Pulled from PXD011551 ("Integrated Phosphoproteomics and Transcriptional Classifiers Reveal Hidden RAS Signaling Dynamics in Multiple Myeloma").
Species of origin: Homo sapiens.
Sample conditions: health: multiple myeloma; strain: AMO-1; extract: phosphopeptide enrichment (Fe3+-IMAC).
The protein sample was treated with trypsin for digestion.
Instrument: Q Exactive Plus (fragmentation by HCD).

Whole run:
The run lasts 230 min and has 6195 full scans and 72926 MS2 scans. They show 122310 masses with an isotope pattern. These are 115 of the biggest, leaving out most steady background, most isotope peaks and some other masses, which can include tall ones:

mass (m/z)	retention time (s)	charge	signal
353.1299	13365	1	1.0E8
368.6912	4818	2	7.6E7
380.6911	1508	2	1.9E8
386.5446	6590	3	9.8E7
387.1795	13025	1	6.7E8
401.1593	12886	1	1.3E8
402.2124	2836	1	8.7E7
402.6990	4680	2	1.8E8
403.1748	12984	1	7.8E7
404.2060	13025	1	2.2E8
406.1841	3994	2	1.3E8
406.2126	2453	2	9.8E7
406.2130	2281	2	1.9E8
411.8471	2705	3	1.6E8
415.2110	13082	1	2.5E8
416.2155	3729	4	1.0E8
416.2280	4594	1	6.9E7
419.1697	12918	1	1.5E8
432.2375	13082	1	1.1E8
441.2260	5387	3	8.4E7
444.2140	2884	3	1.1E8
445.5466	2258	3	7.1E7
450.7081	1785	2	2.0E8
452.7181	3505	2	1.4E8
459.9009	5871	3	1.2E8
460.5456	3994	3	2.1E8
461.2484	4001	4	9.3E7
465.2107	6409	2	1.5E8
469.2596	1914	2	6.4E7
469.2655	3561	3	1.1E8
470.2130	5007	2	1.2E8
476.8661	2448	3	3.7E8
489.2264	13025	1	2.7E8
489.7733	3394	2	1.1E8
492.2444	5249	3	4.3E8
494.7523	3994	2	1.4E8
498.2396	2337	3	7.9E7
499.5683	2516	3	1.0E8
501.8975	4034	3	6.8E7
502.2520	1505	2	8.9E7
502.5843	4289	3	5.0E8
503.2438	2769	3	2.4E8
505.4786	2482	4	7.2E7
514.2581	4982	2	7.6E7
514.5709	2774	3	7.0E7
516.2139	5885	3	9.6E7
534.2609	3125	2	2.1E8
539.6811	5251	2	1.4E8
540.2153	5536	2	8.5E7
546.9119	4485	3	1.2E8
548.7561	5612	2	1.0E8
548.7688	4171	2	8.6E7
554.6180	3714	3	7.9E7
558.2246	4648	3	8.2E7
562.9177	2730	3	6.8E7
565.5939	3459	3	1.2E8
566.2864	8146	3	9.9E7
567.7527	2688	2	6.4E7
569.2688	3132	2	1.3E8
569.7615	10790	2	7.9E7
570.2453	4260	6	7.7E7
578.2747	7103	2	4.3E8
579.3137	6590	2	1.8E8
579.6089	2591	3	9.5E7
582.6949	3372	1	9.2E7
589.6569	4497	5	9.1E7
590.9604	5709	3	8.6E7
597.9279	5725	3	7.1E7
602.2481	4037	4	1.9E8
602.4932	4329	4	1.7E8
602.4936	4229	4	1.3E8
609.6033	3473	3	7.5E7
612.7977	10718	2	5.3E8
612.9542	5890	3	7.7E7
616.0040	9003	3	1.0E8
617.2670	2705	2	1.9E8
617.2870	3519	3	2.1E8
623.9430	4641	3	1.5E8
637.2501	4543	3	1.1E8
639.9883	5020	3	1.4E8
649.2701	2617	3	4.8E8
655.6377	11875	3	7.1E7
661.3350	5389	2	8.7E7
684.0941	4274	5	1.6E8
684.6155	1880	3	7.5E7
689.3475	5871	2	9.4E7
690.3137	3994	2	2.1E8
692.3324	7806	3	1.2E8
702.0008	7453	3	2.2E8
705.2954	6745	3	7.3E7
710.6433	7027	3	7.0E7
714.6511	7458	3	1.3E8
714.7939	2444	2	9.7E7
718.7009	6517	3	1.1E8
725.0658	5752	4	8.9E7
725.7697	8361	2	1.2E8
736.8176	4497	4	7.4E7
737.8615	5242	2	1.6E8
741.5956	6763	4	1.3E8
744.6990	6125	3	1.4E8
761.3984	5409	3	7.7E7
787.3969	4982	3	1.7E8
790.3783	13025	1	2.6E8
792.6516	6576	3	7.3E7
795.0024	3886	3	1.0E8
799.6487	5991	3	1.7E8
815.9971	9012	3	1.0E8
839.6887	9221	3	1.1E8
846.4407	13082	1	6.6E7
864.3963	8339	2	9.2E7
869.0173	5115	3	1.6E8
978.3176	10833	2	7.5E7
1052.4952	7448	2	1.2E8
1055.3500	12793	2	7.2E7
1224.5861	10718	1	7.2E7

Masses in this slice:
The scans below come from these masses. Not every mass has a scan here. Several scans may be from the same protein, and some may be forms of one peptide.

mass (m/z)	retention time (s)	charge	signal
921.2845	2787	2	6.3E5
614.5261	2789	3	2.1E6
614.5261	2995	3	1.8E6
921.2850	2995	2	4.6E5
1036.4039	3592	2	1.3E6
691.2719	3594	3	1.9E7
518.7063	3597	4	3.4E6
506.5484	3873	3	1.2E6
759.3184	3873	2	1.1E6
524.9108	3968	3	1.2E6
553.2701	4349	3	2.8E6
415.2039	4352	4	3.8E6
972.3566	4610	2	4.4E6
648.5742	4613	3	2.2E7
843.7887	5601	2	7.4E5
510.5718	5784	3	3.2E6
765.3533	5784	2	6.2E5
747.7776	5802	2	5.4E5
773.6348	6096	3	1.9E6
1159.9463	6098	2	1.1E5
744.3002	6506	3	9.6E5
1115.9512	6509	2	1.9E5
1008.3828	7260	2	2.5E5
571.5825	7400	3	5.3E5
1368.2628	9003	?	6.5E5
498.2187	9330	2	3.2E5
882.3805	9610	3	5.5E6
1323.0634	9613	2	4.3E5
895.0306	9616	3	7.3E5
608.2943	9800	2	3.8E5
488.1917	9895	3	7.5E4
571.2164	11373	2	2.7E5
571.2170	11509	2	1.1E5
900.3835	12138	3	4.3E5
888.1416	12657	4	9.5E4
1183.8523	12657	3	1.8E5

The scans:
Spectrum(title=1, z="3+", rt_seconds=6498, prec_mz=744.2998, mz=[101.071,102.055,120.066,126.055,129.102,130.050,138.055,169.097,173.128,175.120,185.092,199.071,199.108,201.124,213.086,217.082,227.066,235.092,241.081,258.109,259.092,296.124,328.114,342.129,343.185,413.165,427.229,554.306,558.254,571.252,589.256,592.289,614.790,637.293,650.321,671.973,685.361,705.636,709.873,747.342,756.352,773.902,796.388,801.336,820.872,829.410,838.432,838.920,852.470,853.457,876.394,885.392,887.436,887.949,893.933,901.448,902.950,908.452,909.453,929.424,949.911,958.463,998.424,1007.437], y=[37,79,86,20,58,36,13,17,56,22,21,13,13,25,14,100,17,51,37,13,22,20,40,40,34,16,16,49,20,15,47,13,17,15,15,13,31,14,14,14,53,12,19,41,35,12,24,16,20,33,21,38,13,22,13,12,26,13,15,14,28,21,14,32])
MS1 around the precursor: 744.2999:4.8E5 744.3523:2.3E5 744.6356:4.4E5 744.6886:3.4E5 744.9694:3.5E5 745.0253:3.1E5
ID: ERDTSPDKGELVS[Phospho]DEEEDT, probability 99%
Source protein: TBC1 domain family member 2B (TBC1D2B, Q9UPU7)
Fragment ions: {"y1": 120.066, "y2": 235.092, "b5": 589.256, "b7": 801.336, "b8": 929.424, "b10++": 558.254, "b11++": 614.790, "y2-H2O": 217.082, "b5-H2O": 571.252, "b14-H3PO4++": 756.352, "b15-H3PO4++": 820.872, "b16-H3PO4++": 885.392, "b17-H3PO4++": 949.911, "b18-H3PO4++": 1007.437, "a1": 102.055}

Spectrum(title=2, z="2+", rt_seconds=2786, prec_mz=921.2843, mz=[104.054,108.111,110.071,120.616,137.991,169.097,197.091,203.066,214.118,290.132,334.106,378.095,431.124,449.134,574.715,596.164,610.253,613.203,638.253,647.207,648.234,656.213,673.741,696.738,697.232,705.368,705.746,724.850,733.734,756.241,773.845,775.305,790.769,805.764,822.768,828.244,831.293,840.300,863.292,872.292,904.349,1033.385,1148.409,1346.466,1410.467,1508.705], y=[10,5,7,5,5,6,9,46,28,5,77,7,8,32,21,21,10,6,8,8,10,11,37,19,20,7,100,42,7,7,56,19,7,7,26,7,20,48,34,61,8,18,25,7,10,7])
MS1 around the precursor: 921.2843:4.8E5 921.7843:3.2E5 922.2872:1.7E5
ID: VNGDDHHEEDM[Oxidation]DMS[Phospho]D, probability 99%
Source protein: Serine/arginine-rich splicing factor 11 (SRSF11, Q05519)
Fragment ions: {"b2": 214.118, "b6": 638.253, "b7": 775.305, "b8": 904.349, "b9": 1033.385, "b10": 1148.409, "b10++": 574.715, "b11++": 648.234, "b12": 1410.467, "b12++": 705.746, "y2-H3PO4": 203.066, "y3-H3PO4": 334.106, "y4-H3PO4": 449.134, "y5-H3PO4": 596.164, "y14-H3PO4++": 822.768, "b2-NH3": 197.091, "b12-H2O++": 696.738, "b12-NH3++": 697.232, "b14-H3PO4++": 805.764, "a6": 610.253, "p-H3PO4++": 872.292, "internal DM[Oxidation]D": 378.095, "imm. M": 104.054, "imm. H": 110.071}

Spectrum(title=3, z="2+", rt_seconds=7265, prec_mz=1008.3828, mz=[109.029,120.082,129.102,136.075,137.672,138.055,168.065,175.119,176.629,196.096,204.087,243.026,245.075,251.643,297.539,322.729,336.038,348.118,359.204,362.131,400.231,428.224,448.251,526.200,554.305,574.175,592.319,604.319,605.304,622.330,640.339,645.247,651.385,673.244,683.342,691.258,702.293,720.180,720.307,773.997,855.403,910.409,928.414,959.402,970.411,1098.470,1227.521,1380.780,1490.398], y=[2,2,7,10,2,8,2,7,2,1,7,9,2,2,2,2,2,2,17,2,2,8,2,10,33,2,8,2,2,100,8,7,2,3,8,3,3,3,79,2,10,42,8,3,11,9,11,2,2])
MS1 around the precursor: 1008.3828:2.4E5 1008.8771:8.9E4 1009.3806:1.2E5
ID: EDYDS[Phospho]VEQDGDEPGPQR, probability 90%; or EDY[Phospho]DSVEQDGDEPGPQR, probability 5%
The peaks do not settle the modification site.
Source protein: RNA-binding protein 8A (RBM8A, Q9Y5S9)
Fragment ions (best match): {"y1": 175.119, "y3": 400.231, "y5": 554.305, "y6": 683.342, "y8": 855.403, "y9": 970.411, "y10": 1098.470, "y11": 1227.521, "b2": 245.075, "b6-H3PO4": 691.258, "p-H3PO4++": 959.402, "imm. Y": 136.075}

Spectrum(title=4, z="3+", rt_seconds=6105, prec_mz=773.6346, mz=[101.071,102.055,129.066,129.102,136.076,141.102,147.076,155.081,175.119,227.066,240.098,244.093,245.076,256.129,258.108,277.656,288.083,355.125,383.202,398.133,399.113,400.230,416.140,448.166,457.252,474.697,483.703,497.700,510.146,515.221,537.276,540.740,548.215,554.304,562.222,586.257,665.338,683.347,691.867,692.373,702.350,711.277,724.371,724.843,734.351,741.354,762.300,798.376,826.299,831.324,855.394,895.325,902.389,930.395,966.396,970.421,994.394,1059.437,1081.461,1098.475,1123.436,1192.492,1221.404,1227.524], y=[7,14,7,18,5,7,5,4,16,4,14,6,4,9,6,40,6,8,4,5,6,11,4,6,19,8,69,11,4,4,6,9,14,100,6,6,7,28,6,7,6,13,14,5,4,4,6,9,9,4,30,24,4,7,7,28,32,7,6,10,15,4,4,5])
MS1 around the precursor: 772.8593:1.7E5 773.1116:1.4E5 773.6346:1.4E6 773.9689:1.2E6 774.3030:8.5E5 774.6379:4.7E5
Against scan 3, this peptide measures about 303.13 Da heavier. Recurring here: scan 3's y1, y3, y5, y6, y8, y9, y10 and y11. Moved by the same mass: that scan's b2 to 548.215 (b4 here).
ID: M[Oxidation]REDYDS[Phospho]VEQDGDEPGPQR, probability 99%
Source protein: RNA-binding protein 8A (RBM8A, Q9Y5S9)
Fragment ions: {"y1": 175.119, "y3": 400.230, "y4": 457.252, "y5": 554.304, "y5++": 277.656, "y6": 683.347, "y7": 798.376, "y8": 855.394, "y9": 970.421, "y10": 1098.475, "y11": 1227.524, "b4": 548.215, "b5": 711.277, "b6": 826.299, "b9": 1221.404, "y3-NH3": 383.202, "y5-NH3": 537.276, "y6-H2O": 665.338, "y10-NH3": 1081.461, "y10-H2O++": 540.740, "b6-CH4SO": 762.300, "b7-H3PO4": 895.325, "b7-H3PO4++": 448.166, "b8-H3PO4": 994.394, "b8-H3PO4++": 497.700, "b9-H3PO4": 1123.436, "b9-H3PO4++": 562.222, "internal PG": 155.081, "internal ED-H2O": 227.066, "internal EQ-H2O": 240.098, "internal QD": 244.093, "internal ED": 245.076, "internal EQ": 258.108, "internal DGD": 288.083, "internal QDGD": 416.140, "imm. Q": 101.071, "imm. E": 102.055, "imm. Y": 136.076}

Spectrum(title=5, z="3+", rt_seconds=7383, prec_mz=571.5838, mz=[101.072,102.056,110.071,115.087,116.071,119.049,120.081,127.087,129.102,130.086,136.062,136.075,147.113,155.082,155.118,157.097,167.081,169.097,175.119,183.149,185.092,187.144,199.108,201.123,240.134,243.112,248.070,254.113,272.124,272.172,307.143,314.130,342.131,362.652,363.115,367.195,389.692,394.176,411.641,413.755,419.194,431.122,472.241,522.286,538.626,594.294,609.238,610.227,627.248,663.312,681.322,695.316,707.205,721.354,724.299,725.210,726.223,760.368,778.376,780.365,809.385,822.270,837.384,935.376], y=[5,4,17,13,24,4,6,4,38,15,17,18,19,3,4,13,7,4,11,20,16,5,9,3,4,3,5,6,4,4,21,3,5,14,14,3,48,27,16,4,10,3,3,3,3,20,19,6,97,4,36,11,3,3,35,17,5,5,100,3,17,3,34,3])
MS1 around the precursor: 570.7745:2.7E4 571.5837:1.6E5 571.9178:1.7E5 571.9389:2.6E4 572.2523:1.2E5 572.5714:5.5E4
ID: NS[Phospho]RDGDPLPSSLSC[Carbamidomethyl]K, probability 99%
Source protein: Diphosphomevalonate decarboxylase (MVD, P53602)
Fragment ions: {"y1": 147.113, "y2": 307.143, "y3": 394.176, "y5": 594.294, "y6": 681.322, "y7": 778.376, "y7++": 389.692, "b6++": 363.115, "b7": 822.270, "b7++": 411.641, "y1-H2O": 129.102, "y1-NH3": 130.086, "y6-H2O": 663.312, "y7-H2O": 760.368, "b6-H3PO4": 627.248, "b6-H2O": 707.205, "b6-H3PO4++": 314.130, "b7-H3PO4": 724.299, "b7-H3PO4++": 362.652, "b8-H3PO4": 837.384, "b8-H3PO4++": 419.194, "internal PS-CO": 157.097, "internal PS-H2O": 167.081, "internal PS": 185.092, "internal SL": 201.123, "internal SC[Carbamidomethyl]": 248.070, "internal PSS-H2O": 254.113, "internal PSS": 272.124, "internal PSSLS": 472.241}

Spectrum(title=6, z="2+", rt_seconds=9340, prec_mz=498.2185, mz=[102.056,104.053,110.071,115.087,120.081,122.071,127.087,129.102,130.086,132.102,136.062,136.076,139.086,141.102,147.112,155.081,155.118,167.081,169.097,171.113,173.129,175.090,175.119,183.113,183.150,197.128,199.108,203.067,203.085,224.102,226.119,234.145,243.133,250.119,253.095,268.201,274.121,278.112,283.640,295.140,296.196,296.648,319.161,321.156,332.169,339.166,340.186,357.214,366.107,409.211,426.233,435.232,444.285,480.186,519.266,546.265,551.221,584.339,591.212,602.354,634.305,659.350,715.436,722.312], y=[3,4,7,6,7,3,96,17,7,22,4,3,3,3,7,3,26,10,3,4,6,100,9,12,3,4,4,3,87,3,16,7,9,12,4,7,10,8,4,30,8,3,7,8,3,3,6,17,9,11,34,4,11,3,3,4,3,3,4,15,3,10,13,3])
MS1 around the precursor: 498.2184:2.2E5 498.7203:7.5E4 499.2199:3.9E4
ID: AMAPTS[Phospho]PQI, probability 90%; or AMAPT[Phospho]SPQI, probability 5%
The peaks do not settle the modification site.
Source protein: Large ribosomal subunit protein bL9m (MRPL9, Q9BYD2)
Fragment ions (best match): {"y1": 132.102, "y3": 357.214, "y6": 722.312, "b2": 203.085, "b3": 274.121, "y2-NH3": 243.133, "y3-NH3": 340.186, "y4-H3PO4": 426.233, "a2": 175.090, "internal PTS[Phospho]": 366.107, "imm. M": 104.053}

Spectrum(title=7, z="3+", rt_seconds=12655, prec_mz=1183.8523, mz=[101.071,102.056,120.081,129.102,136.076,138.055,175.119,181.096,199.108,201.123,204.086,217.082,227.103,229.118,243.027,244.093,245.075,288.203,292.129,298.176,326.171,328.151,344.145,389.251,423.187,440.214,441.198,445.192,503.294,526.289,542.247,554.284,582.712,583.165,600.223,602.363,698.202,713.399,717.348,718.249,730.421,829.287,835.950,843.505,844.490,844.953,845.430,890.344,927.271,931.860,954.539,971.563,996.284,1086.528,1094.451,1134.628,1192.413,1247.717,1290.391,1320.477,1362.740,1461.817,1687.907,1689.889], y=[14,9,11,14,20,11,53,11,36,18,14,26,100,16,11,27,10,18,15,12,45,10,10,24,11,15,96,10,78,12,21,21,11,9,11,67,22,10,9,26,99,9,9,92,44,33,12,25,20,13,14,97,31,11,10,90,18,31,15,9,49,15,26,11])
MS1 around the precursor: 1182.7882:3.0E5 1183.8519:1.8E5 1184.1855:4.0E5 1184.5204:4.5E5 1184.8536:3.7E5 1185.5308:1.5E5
ID: KGS[Phospho]DDDGGDS[Phospho]PVQDIDTPEVDLYQLQVNTLR, probability 99%
Source protein: Histone deacetylase complex subunit SAP30 (SAP30, O75446)
Fragment ions: {"y1": 175.119, "y2": 288.203, "y3": 389.251, "y4": 503.294, "y5": 602.363, "y6": 730.421, "y7": 843.505, "y8": 971.563, "y9": 1134.628, "y10": 1247.717, "y11": 1362.740, "y12": 1461.817, "y14": 1687.907, "b6": 698.202, "b9": 927.271, "b12": 1290.391, "y6-NH3": 713.399, "y8-NH3": 954.539, "b6-H3PO4": 600.223, "b12-H3PO4": 1192.413, "b13-H3PO4": 1320.477, "b14-H3PO4++": 718.249, "internal TP-H2O": 181.096, "internal TP": 199.108, "internal DI-CO": 201.123, "internal DT": 217.082, "internal PE": 227.103, "internal DI": 229.118, "internal QD": 244.093, "internal YQ": 292.129, "internal PEV": 326.171, "internal TPE": 328.151, "internal DID": 344.145, "internal PVQD": 440.214, "internal PEVD": 441.198, "internal DIDT": 445.192, "internal PEVDL": 554.284, "internal PEVDLY": 717.348, "imm. Q": 101.071, "imm. E": 102.056, "imm. Y": 136.076}

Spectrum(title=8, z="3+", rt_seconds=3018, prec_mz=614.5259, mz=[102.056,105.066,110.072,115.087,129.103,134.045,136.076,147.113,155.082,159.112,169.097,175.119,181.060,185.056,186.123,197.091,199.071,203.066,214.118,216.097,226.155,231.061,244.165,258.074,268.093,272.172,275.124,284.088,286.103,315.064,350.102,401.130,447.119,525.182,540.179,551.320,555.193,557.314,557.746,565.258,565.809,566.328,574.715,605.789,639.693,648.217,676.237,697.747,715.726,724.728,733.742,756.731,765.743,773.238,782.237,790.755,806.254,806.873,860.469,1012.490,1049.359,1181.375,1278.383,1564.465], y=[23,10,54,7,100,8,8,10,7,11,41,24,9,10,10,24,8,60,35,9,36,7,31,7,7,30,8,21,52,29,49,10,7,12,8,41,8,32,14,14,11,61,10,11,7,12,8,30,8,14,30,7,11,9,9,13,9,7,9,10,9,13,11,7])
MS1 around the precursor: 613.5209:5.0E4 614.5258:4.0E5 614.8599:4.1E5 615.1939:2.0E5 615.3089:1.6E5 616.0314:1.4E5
ID: VNGDDHHEEDMDM[Oxidation]S[Phospho]D, probability 85%
Source protein: Serine/arginine-rich splicing factor 11 (SRSF11, Q05519)
Fragment ions: {"y1": 134.045, "b2": 214.118, "b10++": 574.715, "b12++": 697.747, "y2-H3PO4": 203.066, "y3-H3PO4": 350.102, "y13-H3PO4++": 765.743, "b2-NH3": 197.091, "a2": 186.123, "imm. E": 102.056, "imm. H": 110.072}

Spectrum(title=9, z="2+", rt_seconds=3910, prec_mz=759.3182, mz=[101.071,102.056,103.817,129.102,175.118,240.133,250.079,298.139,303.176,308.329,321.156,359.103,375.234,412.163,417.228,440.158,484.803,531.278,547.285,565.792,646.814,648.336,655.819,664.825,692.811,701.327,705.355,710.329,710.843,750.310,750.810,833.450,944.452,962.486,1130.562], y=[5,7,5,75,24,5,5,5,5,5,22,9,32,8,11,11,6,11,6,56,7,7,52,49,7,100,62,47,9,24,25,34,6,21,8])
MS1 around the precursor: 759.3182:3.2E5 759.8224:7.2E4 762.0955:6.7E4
ID: EC[Carbamidomethyl]S[Phospho]VEKGTGDSLR, probability 99%
Source protein: Serine/arginine-rich splicing factor 11 (SRSF11, Q05519)
Fragment ions: {"y1": 175.118, "y3": 375.234, "y5": 547.285, "y6": 648.336, "y7": 705.355, "y8": 833.450, "y8++": 417.228, "y9": 962.486, "y10++": 531.278, "y11-H3PO4": 1130.562, "y11-H3PO4++": 565.792, "b3-H3PO4": 359.103, "a1": 102.056, "p-H3PO4++": 710.329, "p-H2O++": 750.310, "p-NH3++": 750.810}

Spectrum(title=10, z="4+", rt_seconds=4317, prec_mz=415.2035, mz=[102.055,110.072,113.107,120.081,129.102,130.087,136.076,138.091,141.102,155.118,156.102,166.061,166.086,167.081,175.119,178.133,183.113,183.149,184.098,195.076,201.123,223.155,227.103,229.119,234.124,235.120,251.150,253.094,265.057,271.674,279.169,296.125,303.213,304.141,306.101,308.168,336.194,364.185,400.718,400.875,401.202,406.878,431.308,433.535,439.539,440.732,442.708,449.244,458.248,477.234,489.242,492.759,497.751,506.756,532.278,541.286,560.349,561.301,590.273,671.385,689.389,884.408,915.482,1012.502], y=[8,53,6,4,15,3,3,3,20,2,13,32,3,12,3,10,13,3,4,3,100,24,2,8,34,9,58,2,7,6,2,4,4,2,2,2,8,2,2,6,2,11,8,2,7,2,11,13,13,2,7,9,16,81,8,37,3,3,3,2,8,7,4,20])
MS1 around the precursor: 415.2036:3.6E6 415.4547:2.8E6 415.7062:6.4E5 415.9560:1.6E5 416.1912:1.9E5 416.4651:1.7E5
ID: DLLHPS[Phospho]PEEEKRK, probability 99%
Source protein: Small ribosomal subunit protein eS27 (RPS27, P42677)
Fragment ions: {"y2": 303.213, "y3": 431.308, "y4": 560.349, "y5": 689.389, "y7": 915.482, "y7++": 458.248, "y9++": 590.273, "y10+++": 439.539, "y11+++": 477.234, "b2": 229.119, "y1-H2O": 129.102, "y1-NH3": 130.087, "y4-H2O++": 271.674, "y5-H2O": 671.385, "y5-H2O++": 336.194, "y6-H2O++": 400.718, "y6-NH3++": 401.202, "y7-H2O++": 449.244, "y8-H3PO4++": 492.759, "y9-H3PO4++": 541.286, "a2": 201.123, "imm. E": 102.055, "imm. H": 110.072}

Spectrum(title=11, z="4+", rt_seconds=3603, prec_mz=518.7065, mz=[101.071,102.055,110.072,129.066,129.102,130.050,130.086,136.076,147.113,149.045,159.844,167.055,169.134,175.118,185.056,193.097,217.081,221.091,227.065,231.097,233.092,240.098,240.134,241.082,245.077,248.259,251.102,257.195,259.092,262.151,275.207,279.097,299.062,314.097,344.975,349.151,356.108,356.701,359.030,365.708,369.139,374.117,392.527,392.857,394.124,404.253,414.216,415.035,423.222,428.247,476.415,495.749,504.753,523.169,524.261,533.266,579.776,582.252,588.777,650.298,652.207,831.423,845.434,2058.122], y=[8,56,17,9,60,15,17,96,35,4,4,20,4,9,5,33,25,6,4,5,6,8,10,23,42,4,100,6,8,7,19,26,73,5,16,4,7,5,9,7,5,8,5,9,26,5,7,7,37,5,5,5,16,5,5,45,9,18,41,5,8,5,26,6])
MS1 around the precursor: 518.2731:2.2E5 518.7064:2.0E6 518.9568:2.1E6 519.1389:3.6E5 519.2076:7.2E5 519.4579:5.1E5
ID: DYDEEEQGYDS[Phospho]EKEKK, probability 99%
Source protein: Serine/arginine-rich splicing factor 11 (SRSF11, Q05519)
Fragment ions: {"y1": 147.113, "y2": 275.207, "y3": 404.253, "y9++": 582.252, "b2": 279.097, "b3": 394.124, "b4": 523.169, "b5": 652.207, "y1-H2O": 129.102, "y1-NH3": 130.086, "y2-H2O": 257.195, "y6-H3PO4++": 365.708, "y7-H3PO4": 845.434, "y7-H3PO4++": 423.222, "y8-H3PO4++": 504.753, "y9-H3PO4++": 533.266, "a2": 251.102, "internal GY-CO": 193.097, "internal DE-CO": 217.081, "internal GY": 221.091, "internal DE-H2O": 227.065, "internal EE-CO": 231.097, "internal EE-H2O": 241.082, "internal DE": 245.077, "internal EE": 259.092, "internal QGY": 349.151, "internal DEE-H2O": 356.108, "internal DEE": 374.117, "imm. Q": 101.071, "imm. E": 102.055, "imm. Y": 136.076}

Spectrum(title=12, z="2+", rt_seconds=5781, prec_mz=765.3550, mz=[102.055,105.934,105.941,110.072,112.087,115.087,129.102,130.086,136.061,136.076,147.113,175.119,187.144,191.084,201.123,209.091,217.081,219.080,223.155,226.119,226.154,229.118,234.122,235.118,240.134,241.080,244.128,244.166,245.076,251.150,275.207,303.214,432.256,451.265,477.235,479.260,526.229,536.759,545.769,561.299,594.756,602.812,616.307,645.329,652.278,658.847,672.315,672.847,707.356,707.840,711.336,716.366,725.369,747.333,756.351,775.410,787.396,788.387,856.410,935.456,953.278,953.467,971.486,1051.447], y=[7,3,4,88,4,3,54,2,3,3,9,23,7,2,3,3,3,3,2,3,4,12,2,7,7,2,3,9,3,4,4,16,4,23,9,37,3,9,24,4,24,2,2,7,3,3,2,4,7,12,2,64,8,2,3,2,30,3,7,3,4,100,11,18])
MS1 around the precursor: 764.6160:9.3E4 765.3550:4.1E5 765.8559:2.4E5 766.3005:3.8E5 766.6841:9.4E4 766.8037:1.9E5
Against scan 10, the neutral mass is about 128.09 Da lighter. Shared peaks include scan 10's b2. Shifted by that mass: scan 10's y2 to 175.119 (y1 here), y3 to 303.214 (y2 here), y4 to 432.256 (y3 here), y5 to 561.299 (y4 here), y7 to 787.396 (y6 here).
ID: DLLHPS[Phospho]PEEEKR, probability 99%
Source protein: Small ribosomal subunit protein eS27 (RPS27, P42677)
Fragment ions: {"y1": 175.119, "y2": 303.214, "y3": 432.256, "y4": 561.299, "y6": 787.396, "y8": 1051.447, "y8++": 526.229, "y9++": 594.756, "y11++": 707.840, "b2": 229.118, "b4": 479.260, "y7-H3PO4": 856.410, "y8-H3PO4": 953.467, "y8-H3PO4++": 477.235, "y9-H3PO4++": 545.769, "y11-H3PO4++": 658.847, "b6-H3PO4": 645.329, "a2": 201.123, "a4": 451.265, "p-H3PO4++": 716.366, "p-H2O++": 756.351, "internal LH-CO": 223.155, "internal HP": 235.118, "internal LH": 251.150, "imm. E": 102.055, "imm. H": 110.072, "imm. R-NH3": 112.087}

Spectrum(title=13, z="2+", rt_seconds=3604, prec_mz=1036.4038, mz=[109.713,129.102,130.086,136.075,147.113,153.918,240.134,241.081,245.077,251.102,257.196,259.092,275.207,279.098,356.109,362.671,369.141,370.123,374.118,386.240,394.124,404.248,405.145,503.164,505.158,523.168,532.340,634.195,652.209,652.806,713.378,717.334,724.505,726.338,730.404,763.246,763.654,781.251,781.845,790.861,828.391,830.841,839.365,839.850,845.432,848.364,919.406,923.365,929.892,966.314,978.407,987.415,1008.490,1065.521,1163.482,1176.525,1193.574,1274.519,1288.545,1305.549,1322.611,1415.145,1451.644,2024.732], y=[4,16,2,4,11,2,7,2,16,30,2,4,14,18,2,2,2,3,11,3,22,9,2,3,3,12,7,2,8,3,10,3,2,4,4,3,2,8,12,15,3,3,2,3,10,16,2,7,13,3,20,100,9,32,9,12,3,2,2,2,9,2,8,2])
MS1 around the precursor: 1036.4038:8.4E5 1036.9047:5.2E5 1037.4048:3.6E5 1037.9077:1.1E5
Same neutral mass as scan 11, in a different charge state and at about the same time. Recurring here: scan 11's b2, b3, b4, b5, y1, y2 and y3.
ID: DYDEEEQGYDS[Phospho]EKEKK, probability 99%
Source protein: Serine/arginine-rich splicing factor 11 (SRSF11, Q05519)
Fragment ions: {"y1": 147.113, "y2": 275.207, "y3": 404.248, "y4": 532.340, "y6": 828.391, "y9": 1163.482, "y13++": 839.850, "b2": 279.098, "b3": 394.124, "b4": 523.168, "b5": 652.209, "b6": 781.251, "b8": 966.314, "y1-H2O": 129.102, "y1-NH3": 130.086, "y2-H2O": 257.196, "y3-H2O": 386.240, "y6-H3PO4": 730.404, "y7-H3PO4": 845.432, "y8-H3PO4": 1008.490, "y9-H3PO4": 1065.521, "y10-H3PO4": 1193.574, "y10-NH3": 1274.519, "y11-H3PO4": 1322.611, "y12-H3PO4": 1451.644, "y12-H3PO4++": 726.338, "y13-H3PO4++": 790.861, "y13-H2O++": 830.841, "y14-H3PO4++": 848.364, "y15-H3PO4++": 929.892, "b4-H2O": 505.158, "b5-H2O": 634.195, "b6-H2O": 763.246, "a2": 251.102, "p-H3PO4++": 987.415, "internal EE-H2O": 241.081, "internal DE": 245.077, "internal EE": 259.092, "internal DEE-H2O": 356.109, "internal DEE": 374.118, "internal DEEE": 503.164, "imm. Y": 136.075}

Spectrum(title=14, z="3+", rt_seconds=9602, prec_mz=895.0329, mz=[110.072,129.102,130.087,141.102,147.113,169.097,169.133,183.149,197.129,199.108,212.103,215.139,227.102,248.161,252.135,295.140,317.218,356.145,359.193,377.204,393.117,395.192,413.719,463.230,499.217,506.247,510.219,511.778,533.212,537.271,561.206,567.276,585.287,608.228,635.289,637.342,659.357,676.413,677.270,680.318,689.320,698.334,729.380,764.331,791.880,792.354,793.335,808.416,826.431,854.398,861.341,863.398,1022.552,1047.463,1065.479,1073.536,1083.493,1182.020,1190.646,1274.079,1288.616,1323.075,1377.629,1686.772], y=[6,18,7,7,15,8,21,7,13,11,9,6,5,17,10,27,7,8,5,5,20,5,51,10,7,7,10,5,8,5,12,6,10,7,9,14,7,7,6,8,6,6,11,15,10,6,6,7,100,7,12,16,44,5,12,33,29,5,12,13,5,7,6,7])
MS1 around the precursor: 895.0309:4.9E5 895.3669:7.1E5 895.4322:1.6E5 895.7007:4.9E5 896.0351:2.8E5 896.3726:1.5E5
ID: AAPEEHDS[Phospho]PT[Phospho]EASQPIVEEEETK, probability 50%; or AAPEEHDS[Phospho]PTEAS[Phospho]QPIVEEEETK, probability 35%
The peaks do not settle the modification site.
Source protein: Probable ATP-dependent RNA helicase DDX47 (DDX47, Q9H0S4)
Fragment ions (best match): {"y1": 147.113, "y2": 248.161, "y3": 377.204, "y4": 506.247, "y6": 764.331, "y7": 863.398, "y9": 1073.536, "y9++": 537.271, "y11": 1288.616, "y1-H2O": 129.102, "y1-NH3": 130.087, "y3-H2O": 359.193, "imm. H": 110.072}

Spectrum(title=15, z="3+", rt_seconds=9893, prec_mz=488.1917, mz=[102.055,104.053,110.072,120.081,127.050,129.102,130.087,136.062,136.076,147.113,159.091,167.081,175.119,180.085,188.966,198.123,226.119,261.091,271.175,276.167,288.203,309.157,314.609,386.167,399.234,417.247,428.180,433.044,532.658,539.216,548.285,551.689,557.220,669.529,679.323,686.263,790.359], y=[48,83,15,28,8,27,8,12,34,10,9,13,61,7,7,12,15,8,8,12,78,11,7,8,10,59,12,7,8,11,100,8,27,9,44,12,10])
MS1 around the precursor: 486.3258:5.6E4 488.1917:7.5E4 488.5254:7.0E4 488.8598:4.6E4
ID: GS[Phospho]VSDEEMMELR, probability 80%; or GSVS[Phospho]DEEMMELR, probability 15%
The peaks do not settle the modification site.
Source protein: Plastin-2 (LCP1, P13796)
Fragment ions (best match): {"y1": 175.119, "y2": 288.203, "y3": 417.247, "y4": 548.285, "y5": 679.323, "y2-NH3": 271.175, "y3-H2O": 399.234, "y6-H2O": 790.359, "b2-H3PO4": 127.050, "b3-H3PO4": 226.119, "b5-H3PO4": 428.180, "b6-H3PO4": 557.220, "b7-H3PO4": 686.263, "internal EM": 261.091, "imm. E": 102.055, "imm. M": 104.053}

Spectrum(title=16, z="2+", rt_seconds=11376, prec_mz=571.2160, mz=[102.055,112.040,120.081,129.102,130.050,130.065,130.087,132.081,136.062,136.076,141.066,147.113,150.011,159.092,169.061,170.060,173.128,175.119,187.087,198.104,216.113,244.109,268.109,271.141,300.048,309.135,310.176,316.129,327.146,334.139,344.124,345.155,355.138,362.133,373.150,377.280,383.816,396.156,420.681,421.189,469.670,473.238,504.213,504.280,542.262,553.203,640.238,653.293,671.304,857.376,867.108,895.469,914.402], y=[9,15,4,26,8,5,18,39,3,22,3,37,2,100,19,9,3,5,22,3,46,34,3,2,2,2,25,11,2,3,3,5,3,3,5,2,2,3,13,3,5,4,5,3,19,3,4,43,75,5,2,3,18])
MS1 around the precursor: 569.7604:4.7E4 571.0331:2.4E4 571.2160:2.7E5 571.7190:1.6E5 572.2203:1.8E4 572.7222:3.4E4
ID: [Acetyl]-SGWES[Phospho]YYK, probability 99%
Source protein: X-ray repair cross-complementing protein 6 (XRCC6, P12956)
Fragment ions: {"y1": 147.113, "y2": 310.176, "y3": 473.238, "y4": 640.238, "b1": 130.050, "b3": 373.150, "y1-H2O": 129.102, "y1-NH3": 130.087, "y4-H3PO4": 542.262, "y5-H3PO4": 671.304, "y6-H3PO4": 857.376, "y6-NH3++": 469.670, "y7-H3PO4": 914.402, "b2-H2O": 169.061, "b3-H2O": 355.138, "a1": 102.055, "a3": 345.155, "internal GW-CO": 216.113, "internal GW": 244.109, "internal WE": 316.129, "imm. Y": 136.076, "imm. W": 159.092}

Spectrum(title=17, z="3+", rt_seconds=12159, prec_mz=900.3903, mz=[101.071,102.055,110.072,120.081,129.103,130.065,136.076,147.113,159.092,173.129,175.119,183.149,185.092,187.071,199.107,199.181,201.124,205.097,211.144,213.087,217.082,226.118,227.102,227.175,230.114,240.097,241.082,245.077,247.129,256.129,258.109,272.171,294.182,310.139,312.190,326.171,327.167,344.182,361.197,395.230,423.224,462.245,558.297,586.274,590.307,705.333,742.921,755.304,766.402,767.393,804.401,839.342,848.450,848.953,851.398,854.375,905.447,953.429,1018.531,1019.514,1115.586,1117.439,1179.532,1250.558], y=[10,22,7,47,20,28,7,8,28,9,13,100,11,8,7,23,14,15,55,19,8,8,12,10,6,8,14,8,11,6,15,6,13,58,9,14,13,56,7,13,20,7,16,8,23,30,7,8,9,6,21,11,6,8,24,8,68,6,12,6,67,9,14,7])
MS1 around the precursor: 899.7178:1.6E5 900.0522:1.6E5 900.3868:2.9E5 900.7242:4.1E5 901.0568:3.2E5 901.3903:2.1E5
ID: ILDEDSWS[Phospho]DGEQEPITVDQTWR, probability 50%; or ILDEDS[Phospho]WSDGEQEPITVDQTWR, probability 50%
The peaks do not settle the modification site.
Source protein: KAT8 regulatory NSL complex subunit 2 (KANSL2, Q9H9L4)
Fragment ions (best match): {"y1": 175.119, "y2": 361.197, "y3": 462.245, "y4": 590.307, "y5": 705.333, "y6": 804.401, "y7": 905.447, "y8": 1018.531, "y9": 1115.586, "y9++": 558.297, "b2": 227.175, "b5": 586.274, "a2": 199.181, "internal PIT-H2O": 294.182, "internal PIT": 312.190, "imm. Q": 101.071, "imm. E": 102.055, "imm. W": 159.092}

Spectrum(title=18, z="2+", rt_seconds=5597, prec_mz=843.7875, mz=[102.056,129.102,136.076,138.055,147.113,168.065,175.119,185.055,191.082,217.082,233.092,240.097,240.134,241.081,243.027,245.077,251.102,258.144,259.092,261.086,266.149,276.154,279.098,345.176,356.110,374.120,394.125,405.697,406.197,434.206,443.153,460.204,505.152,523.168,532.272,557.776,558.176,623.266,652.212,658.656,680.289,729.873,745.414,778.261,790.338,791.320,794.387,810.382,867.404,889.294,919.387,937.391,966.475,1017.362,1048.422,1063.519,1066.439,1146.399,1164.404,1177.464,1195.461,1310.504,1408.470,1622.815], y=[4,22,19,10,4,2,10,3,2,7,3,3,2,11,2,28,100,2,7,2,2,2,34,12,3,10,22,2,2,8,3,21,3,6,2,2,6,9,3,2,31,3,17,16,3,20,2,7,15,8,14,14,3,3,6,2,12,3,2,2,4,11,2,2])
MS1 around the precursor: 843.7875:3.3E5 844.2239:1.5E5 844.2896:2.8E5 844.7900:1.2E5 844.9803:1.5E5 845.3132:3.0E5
Compared with scan 13, this peptide measures about 385.23 Da lighter. Recurring here: that scan's b2, b3, b4, b5 and y1. Moved by the same mass: scan 13's y6 to 443.153 (y3 here), y9 to 778.261 (y6 here).
ID: DYDEEEQGYDS[Phospho]EK, probability 99%
Source protein: Serine/arginine-rich splicing factor 11 (SRSF11, Q05519)
Fragment ions: {"y1": 147.113, "y2": 276.154, "y3": 443.153, "y4": 558.176, "y6": 778.261, "y9": 1164.404, "y11": 1408.470, "b2": 279.098, "b3": 394.125, "b4": 523.168, "b5": 652.212, "y1-H2O": 129.102, "y2-H2O": 258.144, "y3-H3PO4": 345.176, "y4-H3PO4": 460.204, "y5-H3PO4": 623.266, "y6-H3PO4": 680.289, "y7-NH3": 889.294, "y8-H3PO4": 937.391, "y8-H2O": 1017.362, "y9-H3PO4": 1066.439, "y9-H2O": 1146.399, "y10-H3PO4": 1195.461, "y11-H3PO4": 1310.504, "b2-H2O": 261.086, "b4-H2O": 505.152, "a2": 251.102, "internal DE-CO": 217.082, "internal EE-H2O": 241.081, "internal DE": 245.077, "internal EE": 259.092, "internal DEE-H2O": 356.110, "internal DEE": 374.120, "imm. E": 102.056, "imm. Y": 136.076}

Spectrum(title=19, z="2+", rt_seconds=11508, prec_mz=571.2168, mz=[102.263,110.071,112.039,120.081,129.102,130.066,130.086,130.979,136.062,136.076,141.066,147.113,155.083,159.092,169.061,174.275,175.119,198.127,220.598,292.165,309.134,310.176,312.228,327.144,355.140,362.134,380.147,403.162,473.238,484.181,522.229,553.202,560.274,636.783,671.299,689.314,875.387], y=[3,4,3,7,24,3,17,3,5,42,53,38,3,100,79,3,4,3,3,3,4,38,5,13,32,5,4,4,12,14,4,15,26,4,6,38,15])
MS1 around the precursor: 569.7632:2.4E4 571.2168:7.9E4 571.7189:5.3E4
The same precursor as scan 16, but 2 min later. A modification may sit on another residue here, which would move the fragments between the two sites. Shared peaks include that scan's y1, y2 and y3.
ID: [Acetyl]-S[Phospho]GWESYYK, probability 99%
Source protein: X-ray repair cross-complementing protein 6 (XRCC6, P12956)
Fragment ions: {"y1": 147.113, "y2": 310.176, "y3": 473.238, "y4": 560.274, "y5": 689.314, "y6": 875.387, "y1-H2O": 129.102, "y1-NH3": 130.086, "y2-H2O": 292.165, "y5-H2O": 671.299, "b2-H3PO4": 169.061, "b3-H3PO4": 355.140, "b4-H3PO4": 484.181, "p-H3PO4++": 522.229, "internal ESY-H2O": 362.134, "internal ESY": 380.147, "internal WES": 403.162, "imm. Y": 136.076, "imm. W": 159.092}

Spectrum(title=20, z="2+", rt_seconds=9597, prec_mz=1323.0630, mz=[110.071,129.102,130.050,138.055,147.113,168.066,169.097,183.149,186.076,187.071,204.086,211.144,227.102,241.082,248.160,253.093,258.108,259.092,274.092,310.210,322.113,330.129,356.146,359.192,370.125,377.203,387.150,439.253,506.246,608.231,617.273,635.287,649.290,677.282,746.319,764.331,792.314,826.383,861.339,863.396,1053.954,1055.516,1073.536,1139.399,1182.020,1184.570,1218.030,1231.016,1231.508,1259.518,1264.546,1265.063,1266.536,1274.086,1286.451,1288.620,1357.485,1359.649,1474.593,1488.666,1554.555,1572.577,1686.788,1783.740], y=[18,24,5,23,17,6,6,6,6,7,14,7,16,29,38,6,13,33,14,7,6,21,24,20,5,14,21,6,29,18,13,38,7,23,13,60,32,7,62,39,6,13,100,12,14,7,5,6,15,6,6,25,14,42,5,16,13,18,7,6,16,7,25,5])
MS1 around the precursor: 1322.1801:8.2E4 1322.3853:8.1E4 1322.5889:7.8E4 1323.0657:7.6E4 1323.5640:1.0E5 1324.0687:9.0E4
ID: [Acetyl]-AAPEEHDS[Phospho]PTEASQPIVEEEETK, probability 99%
Source protein: Probable ATP-dependent RNA helicase DDX47 (DDX47, Q9H0S4)
Fragment ions: {"y1": 147.113, "y2": 248.160, "y3": 377.203, "y4": 506.246, "y5": 635.287, "y6": 764.331, "y7": 863.396, "y9": 1073.536, "y11": 1288.620, "y12": 1359.649, "y15": 1686.788, "y21++": 1231.016, "y22++": 1266.536, "b6": 677.282, "b7": 792.314, "b11": 1286.451, "b12": 1357.485, "b14": 1572.577, "y1-H2O": 129.102, "y3-H2O": 359.192, "y5-H2O": 617.273, "y6-H2O": 746.319, "y9-H2O": 1055.516, "y10-NH3": 1184.570, "y21-H3PO4++": 1182.020, "b8-H3PO4": 861.339, "b10-H2O": 1139.399, "b12-H3PO4": 1259.518, "b14-H3PO4": 1474.593, "b14-H2O": 1554.555, "a6": 649.290, "p-H3PO4++": 1274.086, "internal AP": 169.097, "internal PI-CO": 183.149, "internal PI": 211.144, "internal PE": 227.102, "internal EE-H2O": 241.082, "internal HD": 253.093, "internal EE": 259.092, "internal PIV": 310.210, "internal PEE": 356.146, "internal PIVE": 439.253, "internal PEEHD": 608.231, "imm. H": 110.071, "y21++ M+1": 1231.508}

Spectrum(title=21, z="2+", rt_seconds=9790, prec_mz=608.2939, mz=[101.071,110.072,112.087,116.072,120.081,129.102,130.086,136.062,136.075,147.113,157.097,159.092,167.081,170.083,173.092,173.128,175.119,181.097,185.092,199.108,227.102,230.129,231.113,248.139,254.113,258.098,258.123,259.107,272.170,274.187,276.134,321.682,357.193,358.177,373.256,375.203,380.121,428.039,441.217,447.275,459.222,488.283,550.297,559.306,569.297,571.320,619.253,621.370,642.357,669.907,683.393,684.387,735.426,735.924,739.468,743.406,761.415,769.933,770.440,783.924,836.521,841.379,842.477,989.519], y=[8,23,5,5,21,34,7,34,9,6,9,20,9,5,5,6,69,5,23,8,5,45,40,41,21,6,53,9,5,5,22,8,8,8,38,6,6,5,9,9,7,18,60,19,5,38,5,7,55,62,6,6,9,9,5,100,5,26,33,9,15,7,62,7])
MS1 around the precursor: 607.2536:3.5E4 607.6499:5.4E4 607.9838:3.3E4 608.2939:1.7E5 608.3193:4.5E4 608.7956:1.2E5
ID: QFVTAT[Phospho]DVVR, probability 99%
Source protein: Plastin-2 (LCP1, P13796)
Fragment ions: {"y1": 175.119, "y2": 274.187, "y3": 373.256, "y4": 488.283, "y7": 841.379, "b2": 276.134, "b3": 375.203, "y5-H3PO4": 571.320, "y6-H3PO4": 642.357, "y6-H3PO4++": 321.682, "y7-H3PO4": 743.406, "y8-H3PO4": 842.477, "b2-H2O": 258.123, "b2-NH3": 259.107, "b3-H2O": 357.193, "b3-NH3": 358.177, "b4-NH3": 459.222, "a1": 101.071, "a2": 248.139, "p-H3PO4++": 559.306, "internal TA": 173.092, "imm. R-NH3": 112.087, "imm. F": 120.081}

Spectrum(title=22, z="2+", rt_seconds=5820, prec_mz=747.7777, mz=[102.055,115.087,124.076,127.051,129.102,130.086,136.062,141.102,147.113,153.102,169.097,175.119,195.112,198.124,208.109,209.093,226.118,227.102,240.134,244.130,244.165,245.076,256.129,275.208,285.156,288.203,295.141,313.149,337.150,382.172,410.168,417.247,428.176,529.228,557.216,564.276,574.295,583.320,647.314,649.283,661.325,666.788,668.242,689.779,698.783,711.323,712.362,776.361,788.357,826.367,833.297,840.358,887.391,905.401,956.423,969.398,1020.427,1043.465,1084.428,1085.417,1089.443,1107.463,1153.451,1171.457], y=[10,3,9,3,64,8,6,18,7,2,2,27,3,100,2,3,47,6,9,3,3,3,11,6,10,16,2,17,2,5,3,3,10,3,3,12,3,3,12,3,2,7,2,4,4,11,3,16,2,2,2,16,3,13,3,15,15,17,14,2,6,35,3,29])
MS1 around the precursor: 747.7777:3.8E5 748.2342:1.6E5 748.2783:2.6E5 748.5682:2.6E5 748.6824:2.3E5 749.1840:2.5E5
ID: GS[Phospho]VSDEEM[Oxidation]M[Oxidation]ELR, probability 90%; or GSVS[Phospho]DEEM[Oxidation]M[Oxidation]ELR, probability 10%
The peaks do not settle the modification site.
Source protein: Plastin-2 (LCP1, P13796)
Fragment ions (best match): {"y1": 175.119, "y2": 288.203, "y3": 417.247, "y4": 564.276, "y5": 711.323, "y6": 840.358, "y7": 969.398, "y8": 1084.428, "y9": 1171.457, "y5-CH4SO": 647.314, "y6-CH4SO": 776.361, "y7-CH4SO": 905.401, "y8-CH4SO": 1020.427, "y9-CH4SO": 1107.463, "y9-H2O": 1153.451, "b2-H3PO4": 127.051, "b3-H3PO4": 226.118, "b4-H3PO4": 313.149, "b5-H3PO4": 428.176, "b6-H3PO4": 557.216, "b8-H3PO4": 833.297, "p-H3PO4++": 698.783, "imm. E": 102.055}

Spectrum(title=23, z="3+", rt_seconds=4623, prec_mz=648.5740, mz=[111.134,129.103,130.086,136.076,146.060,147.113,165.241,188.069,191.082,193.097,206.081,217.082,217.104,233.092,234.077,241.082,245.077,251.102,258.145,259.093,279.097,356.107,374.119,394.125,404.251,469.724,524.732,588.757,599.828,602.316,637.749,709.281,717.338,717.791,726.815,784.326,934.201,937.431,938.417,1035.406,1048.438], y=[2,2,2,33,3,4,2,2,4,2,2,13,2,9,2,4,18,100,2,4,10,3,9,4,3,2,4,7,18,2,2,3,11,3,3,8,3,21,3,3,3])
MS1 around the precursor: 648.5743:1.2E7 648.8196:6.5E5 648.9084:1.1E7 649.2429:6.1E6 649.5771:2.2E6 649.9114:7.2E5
Against scan 13, this peptide measures about 128.09 Da lighter. The peaks in common include scan 13's b2, b3 and y1. Shifted by that mass: scan 13's y4 to 404.251 (y3 here), y9 to 1035.406 (y8 here).
ID: DYDEEEQGYDS[Phospho]EKEK, probability 99%
Source protein: Serine/arginine-rich splicing factor 11 (SRSF11, Q05519)
Fragment ions: {"y1": 147.113, "y3": 404.251, "y8": 1035.406, "b2": 279.097, "b3": 394.125, "y1-H2O": 129.103, "y1-NH3": 130.086, "y2-H2O": 258.145, "y5-H3PO4": 602.316, "y6-H3PO4": 717.338, "y8-H3PO4": 937.431, "y10-H2O++": 637.749, "y12-H3PO4++": 726.815, "y13-H3PO4++": 784.326, "a2": 251.102, "internal DE-CO": 217.082, "internal EE-H2O": 241.082, "internal DE": 245.077, "internal EE": 259.093, "internal DEE-H2O": 356.107, "internal DEE": 374.119, "imm. Y": 136.076}

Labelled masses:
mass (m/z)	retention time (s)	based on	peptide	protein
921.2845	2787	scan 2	VNGDDHHEEDM[Oxidation]DMS[Phospho]D	SRSF11
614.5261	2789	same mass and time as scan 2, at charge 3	VNGDDHHEEDM[Oxidation]DMS[Phospho]D	SRSF11
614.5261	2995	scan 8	VNGDDHHEEDMDM[Oxidation]S[Phospho]D	SRSF11
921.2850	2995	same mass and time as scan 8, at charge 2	VNGDDHHEEDMDM[Oxidation]S[Phospho]D	SRSF11
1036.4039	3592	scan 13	DYDEEEQGYDS[Phospho]EKEKK	SRSF11
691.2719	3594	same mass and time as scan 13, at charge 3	DYDEEEQGYDS[Phospho]EKEKK	SRSF11
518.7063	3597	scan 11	DYDEEEQGYDS[Phospho]EKEKK	SRSF11
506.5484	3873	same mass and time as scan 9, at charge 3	EC[Carbamidomethyl]S[Phospho]VEKGTGDSLR	SRSF11
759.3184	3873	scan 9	EC[Carbamidomethyl]S[Phospho]VEKGTGDSLR	SRSF11
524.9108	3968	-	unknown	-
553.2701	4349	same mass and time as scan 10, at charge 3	DLLHPS[Phospho]PEEEKRK	RPS27
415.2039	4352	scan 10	DLLHPS[Phospho]PEEEKRK	RPS27
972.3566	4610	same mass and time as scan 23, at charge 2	DYDEEEQGYDS[Phospho]EKEK	SRSF11
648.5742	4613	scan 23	DYDEEEQGYDS[Phospho]EKEK	SRSF11
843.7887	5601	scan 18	DYDEEEQGYDS[Phospho]EK	SRSF11
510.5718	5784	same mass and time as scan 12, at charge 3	DLLHPS[Phospho]PEEEKR	RPS27
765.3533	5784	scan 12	DLLHPS[Phospho]PEEEKR	RPS27
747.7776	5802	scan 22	GS[Phospho]VSDEEM[Oxidation]M[Oxidation]ELR (site uncertain)	LCP1
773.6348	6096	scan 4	M[Oxidation]REDYDS[Phospho]VEQDGDEPGPQR	RBM8A
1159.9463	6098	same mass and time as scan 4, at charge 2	M[Oxidation]REDYDS[Phospho]VEQDGDEPGPQR	RBM8A
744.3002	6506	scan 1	ERDTSPDKGELVS[Phospho]DEEEDT	TBC1D2B
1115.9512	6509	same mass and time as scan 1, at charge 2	ERDTSPDKGELVS[Phospho]DEEEDT	TBC1D2B
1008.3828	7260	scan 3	EDYDS[Phospho]VEQDGDEPGPQR (site uncertain)	RBM8A
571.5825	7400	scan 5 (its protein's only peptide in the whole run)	NS[Phospho]RDGDPLPSSLSC[Carbamidomethyl]K	MVD (rests on one peptide)
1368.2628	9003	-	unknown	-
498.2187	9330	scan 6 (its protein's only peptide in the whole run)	AMAPTS[Phospho]PQI (site uncertain)	MRPL9 (rests on one peptide)
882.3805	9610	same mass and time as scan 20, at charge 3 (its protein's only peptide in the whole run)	[Acetyl]-AAPEEHDS[Phospho]PTEASQPIVEEEETK	DDX47 (rests on one peptide)
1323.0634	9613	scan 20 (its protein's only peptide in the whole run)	[Acetyl]-AAPEEHDS[Phospho]PTEASQPIVEEEETK	DDX47 (rests on one peptide)
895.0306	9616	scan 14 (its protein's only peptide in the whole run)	AAPEEHDS[Phospho]PT[Phospho]EASQPIVEEEETK (site uncertain)	DDX47 (rests on one peptide)
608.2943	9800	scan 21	QFVTAT[Phospho]DVVR	LCP1
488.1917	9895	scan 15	GS[Phospho]VSDEEMMELR (site uncertain)	LCP1
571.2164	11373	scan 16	[Acetyl]-SGWES[Phospho]YYK	XRCC6
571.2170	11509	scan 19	[Acetyl]-S[Phospho]GWESYYK	XRCC6
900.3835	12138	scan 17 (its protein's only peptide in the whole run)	ILDEDSWS[Phospho]DGEQEPITVDQTWR (site uncertain)	KANSL2 (rests on one peptide)
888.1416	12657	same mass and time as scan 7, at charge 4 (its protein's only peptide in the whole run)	KGS[Phospho]DDDGGDS[Phospho]PVQDIDTPEVDLYQLQVNTLR	SAP30 (rests on one peptide)
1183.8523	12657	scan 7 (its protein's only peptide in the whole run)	KGS[Phospho]DDDGGDS[Phospho]PVQDIDTPEVDLYQLQVNTLR	SAP30 (rests on one peptide)

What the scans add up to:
- Scans 2, 8, 9, 11, 13, 18 and 23: 5 peptides of Serine/arginine-rich splicing factor 11 (SRSF11, Q05519). These scans cover residues 424-439, 454-466 and 470-484 of its 484 residues.
- Scans 3 and 4: 2 peptides of RNA-binding protein 8A (RBM8A, Q9Y5S9). These scans cover residues 50-68 of its 174 residues.
- Scans 10 and 12: 2 peptides of Small ribosomal subunit protein eS27 (RPS27, P42677). These scans cover residues 6-18 of its 84 residues.
- Scans 15, 21 and 22: 2 peptides of Plastin-2 (LCP1, P13796). These scans cover residues 4-15 and 348-357 of its 627 residues.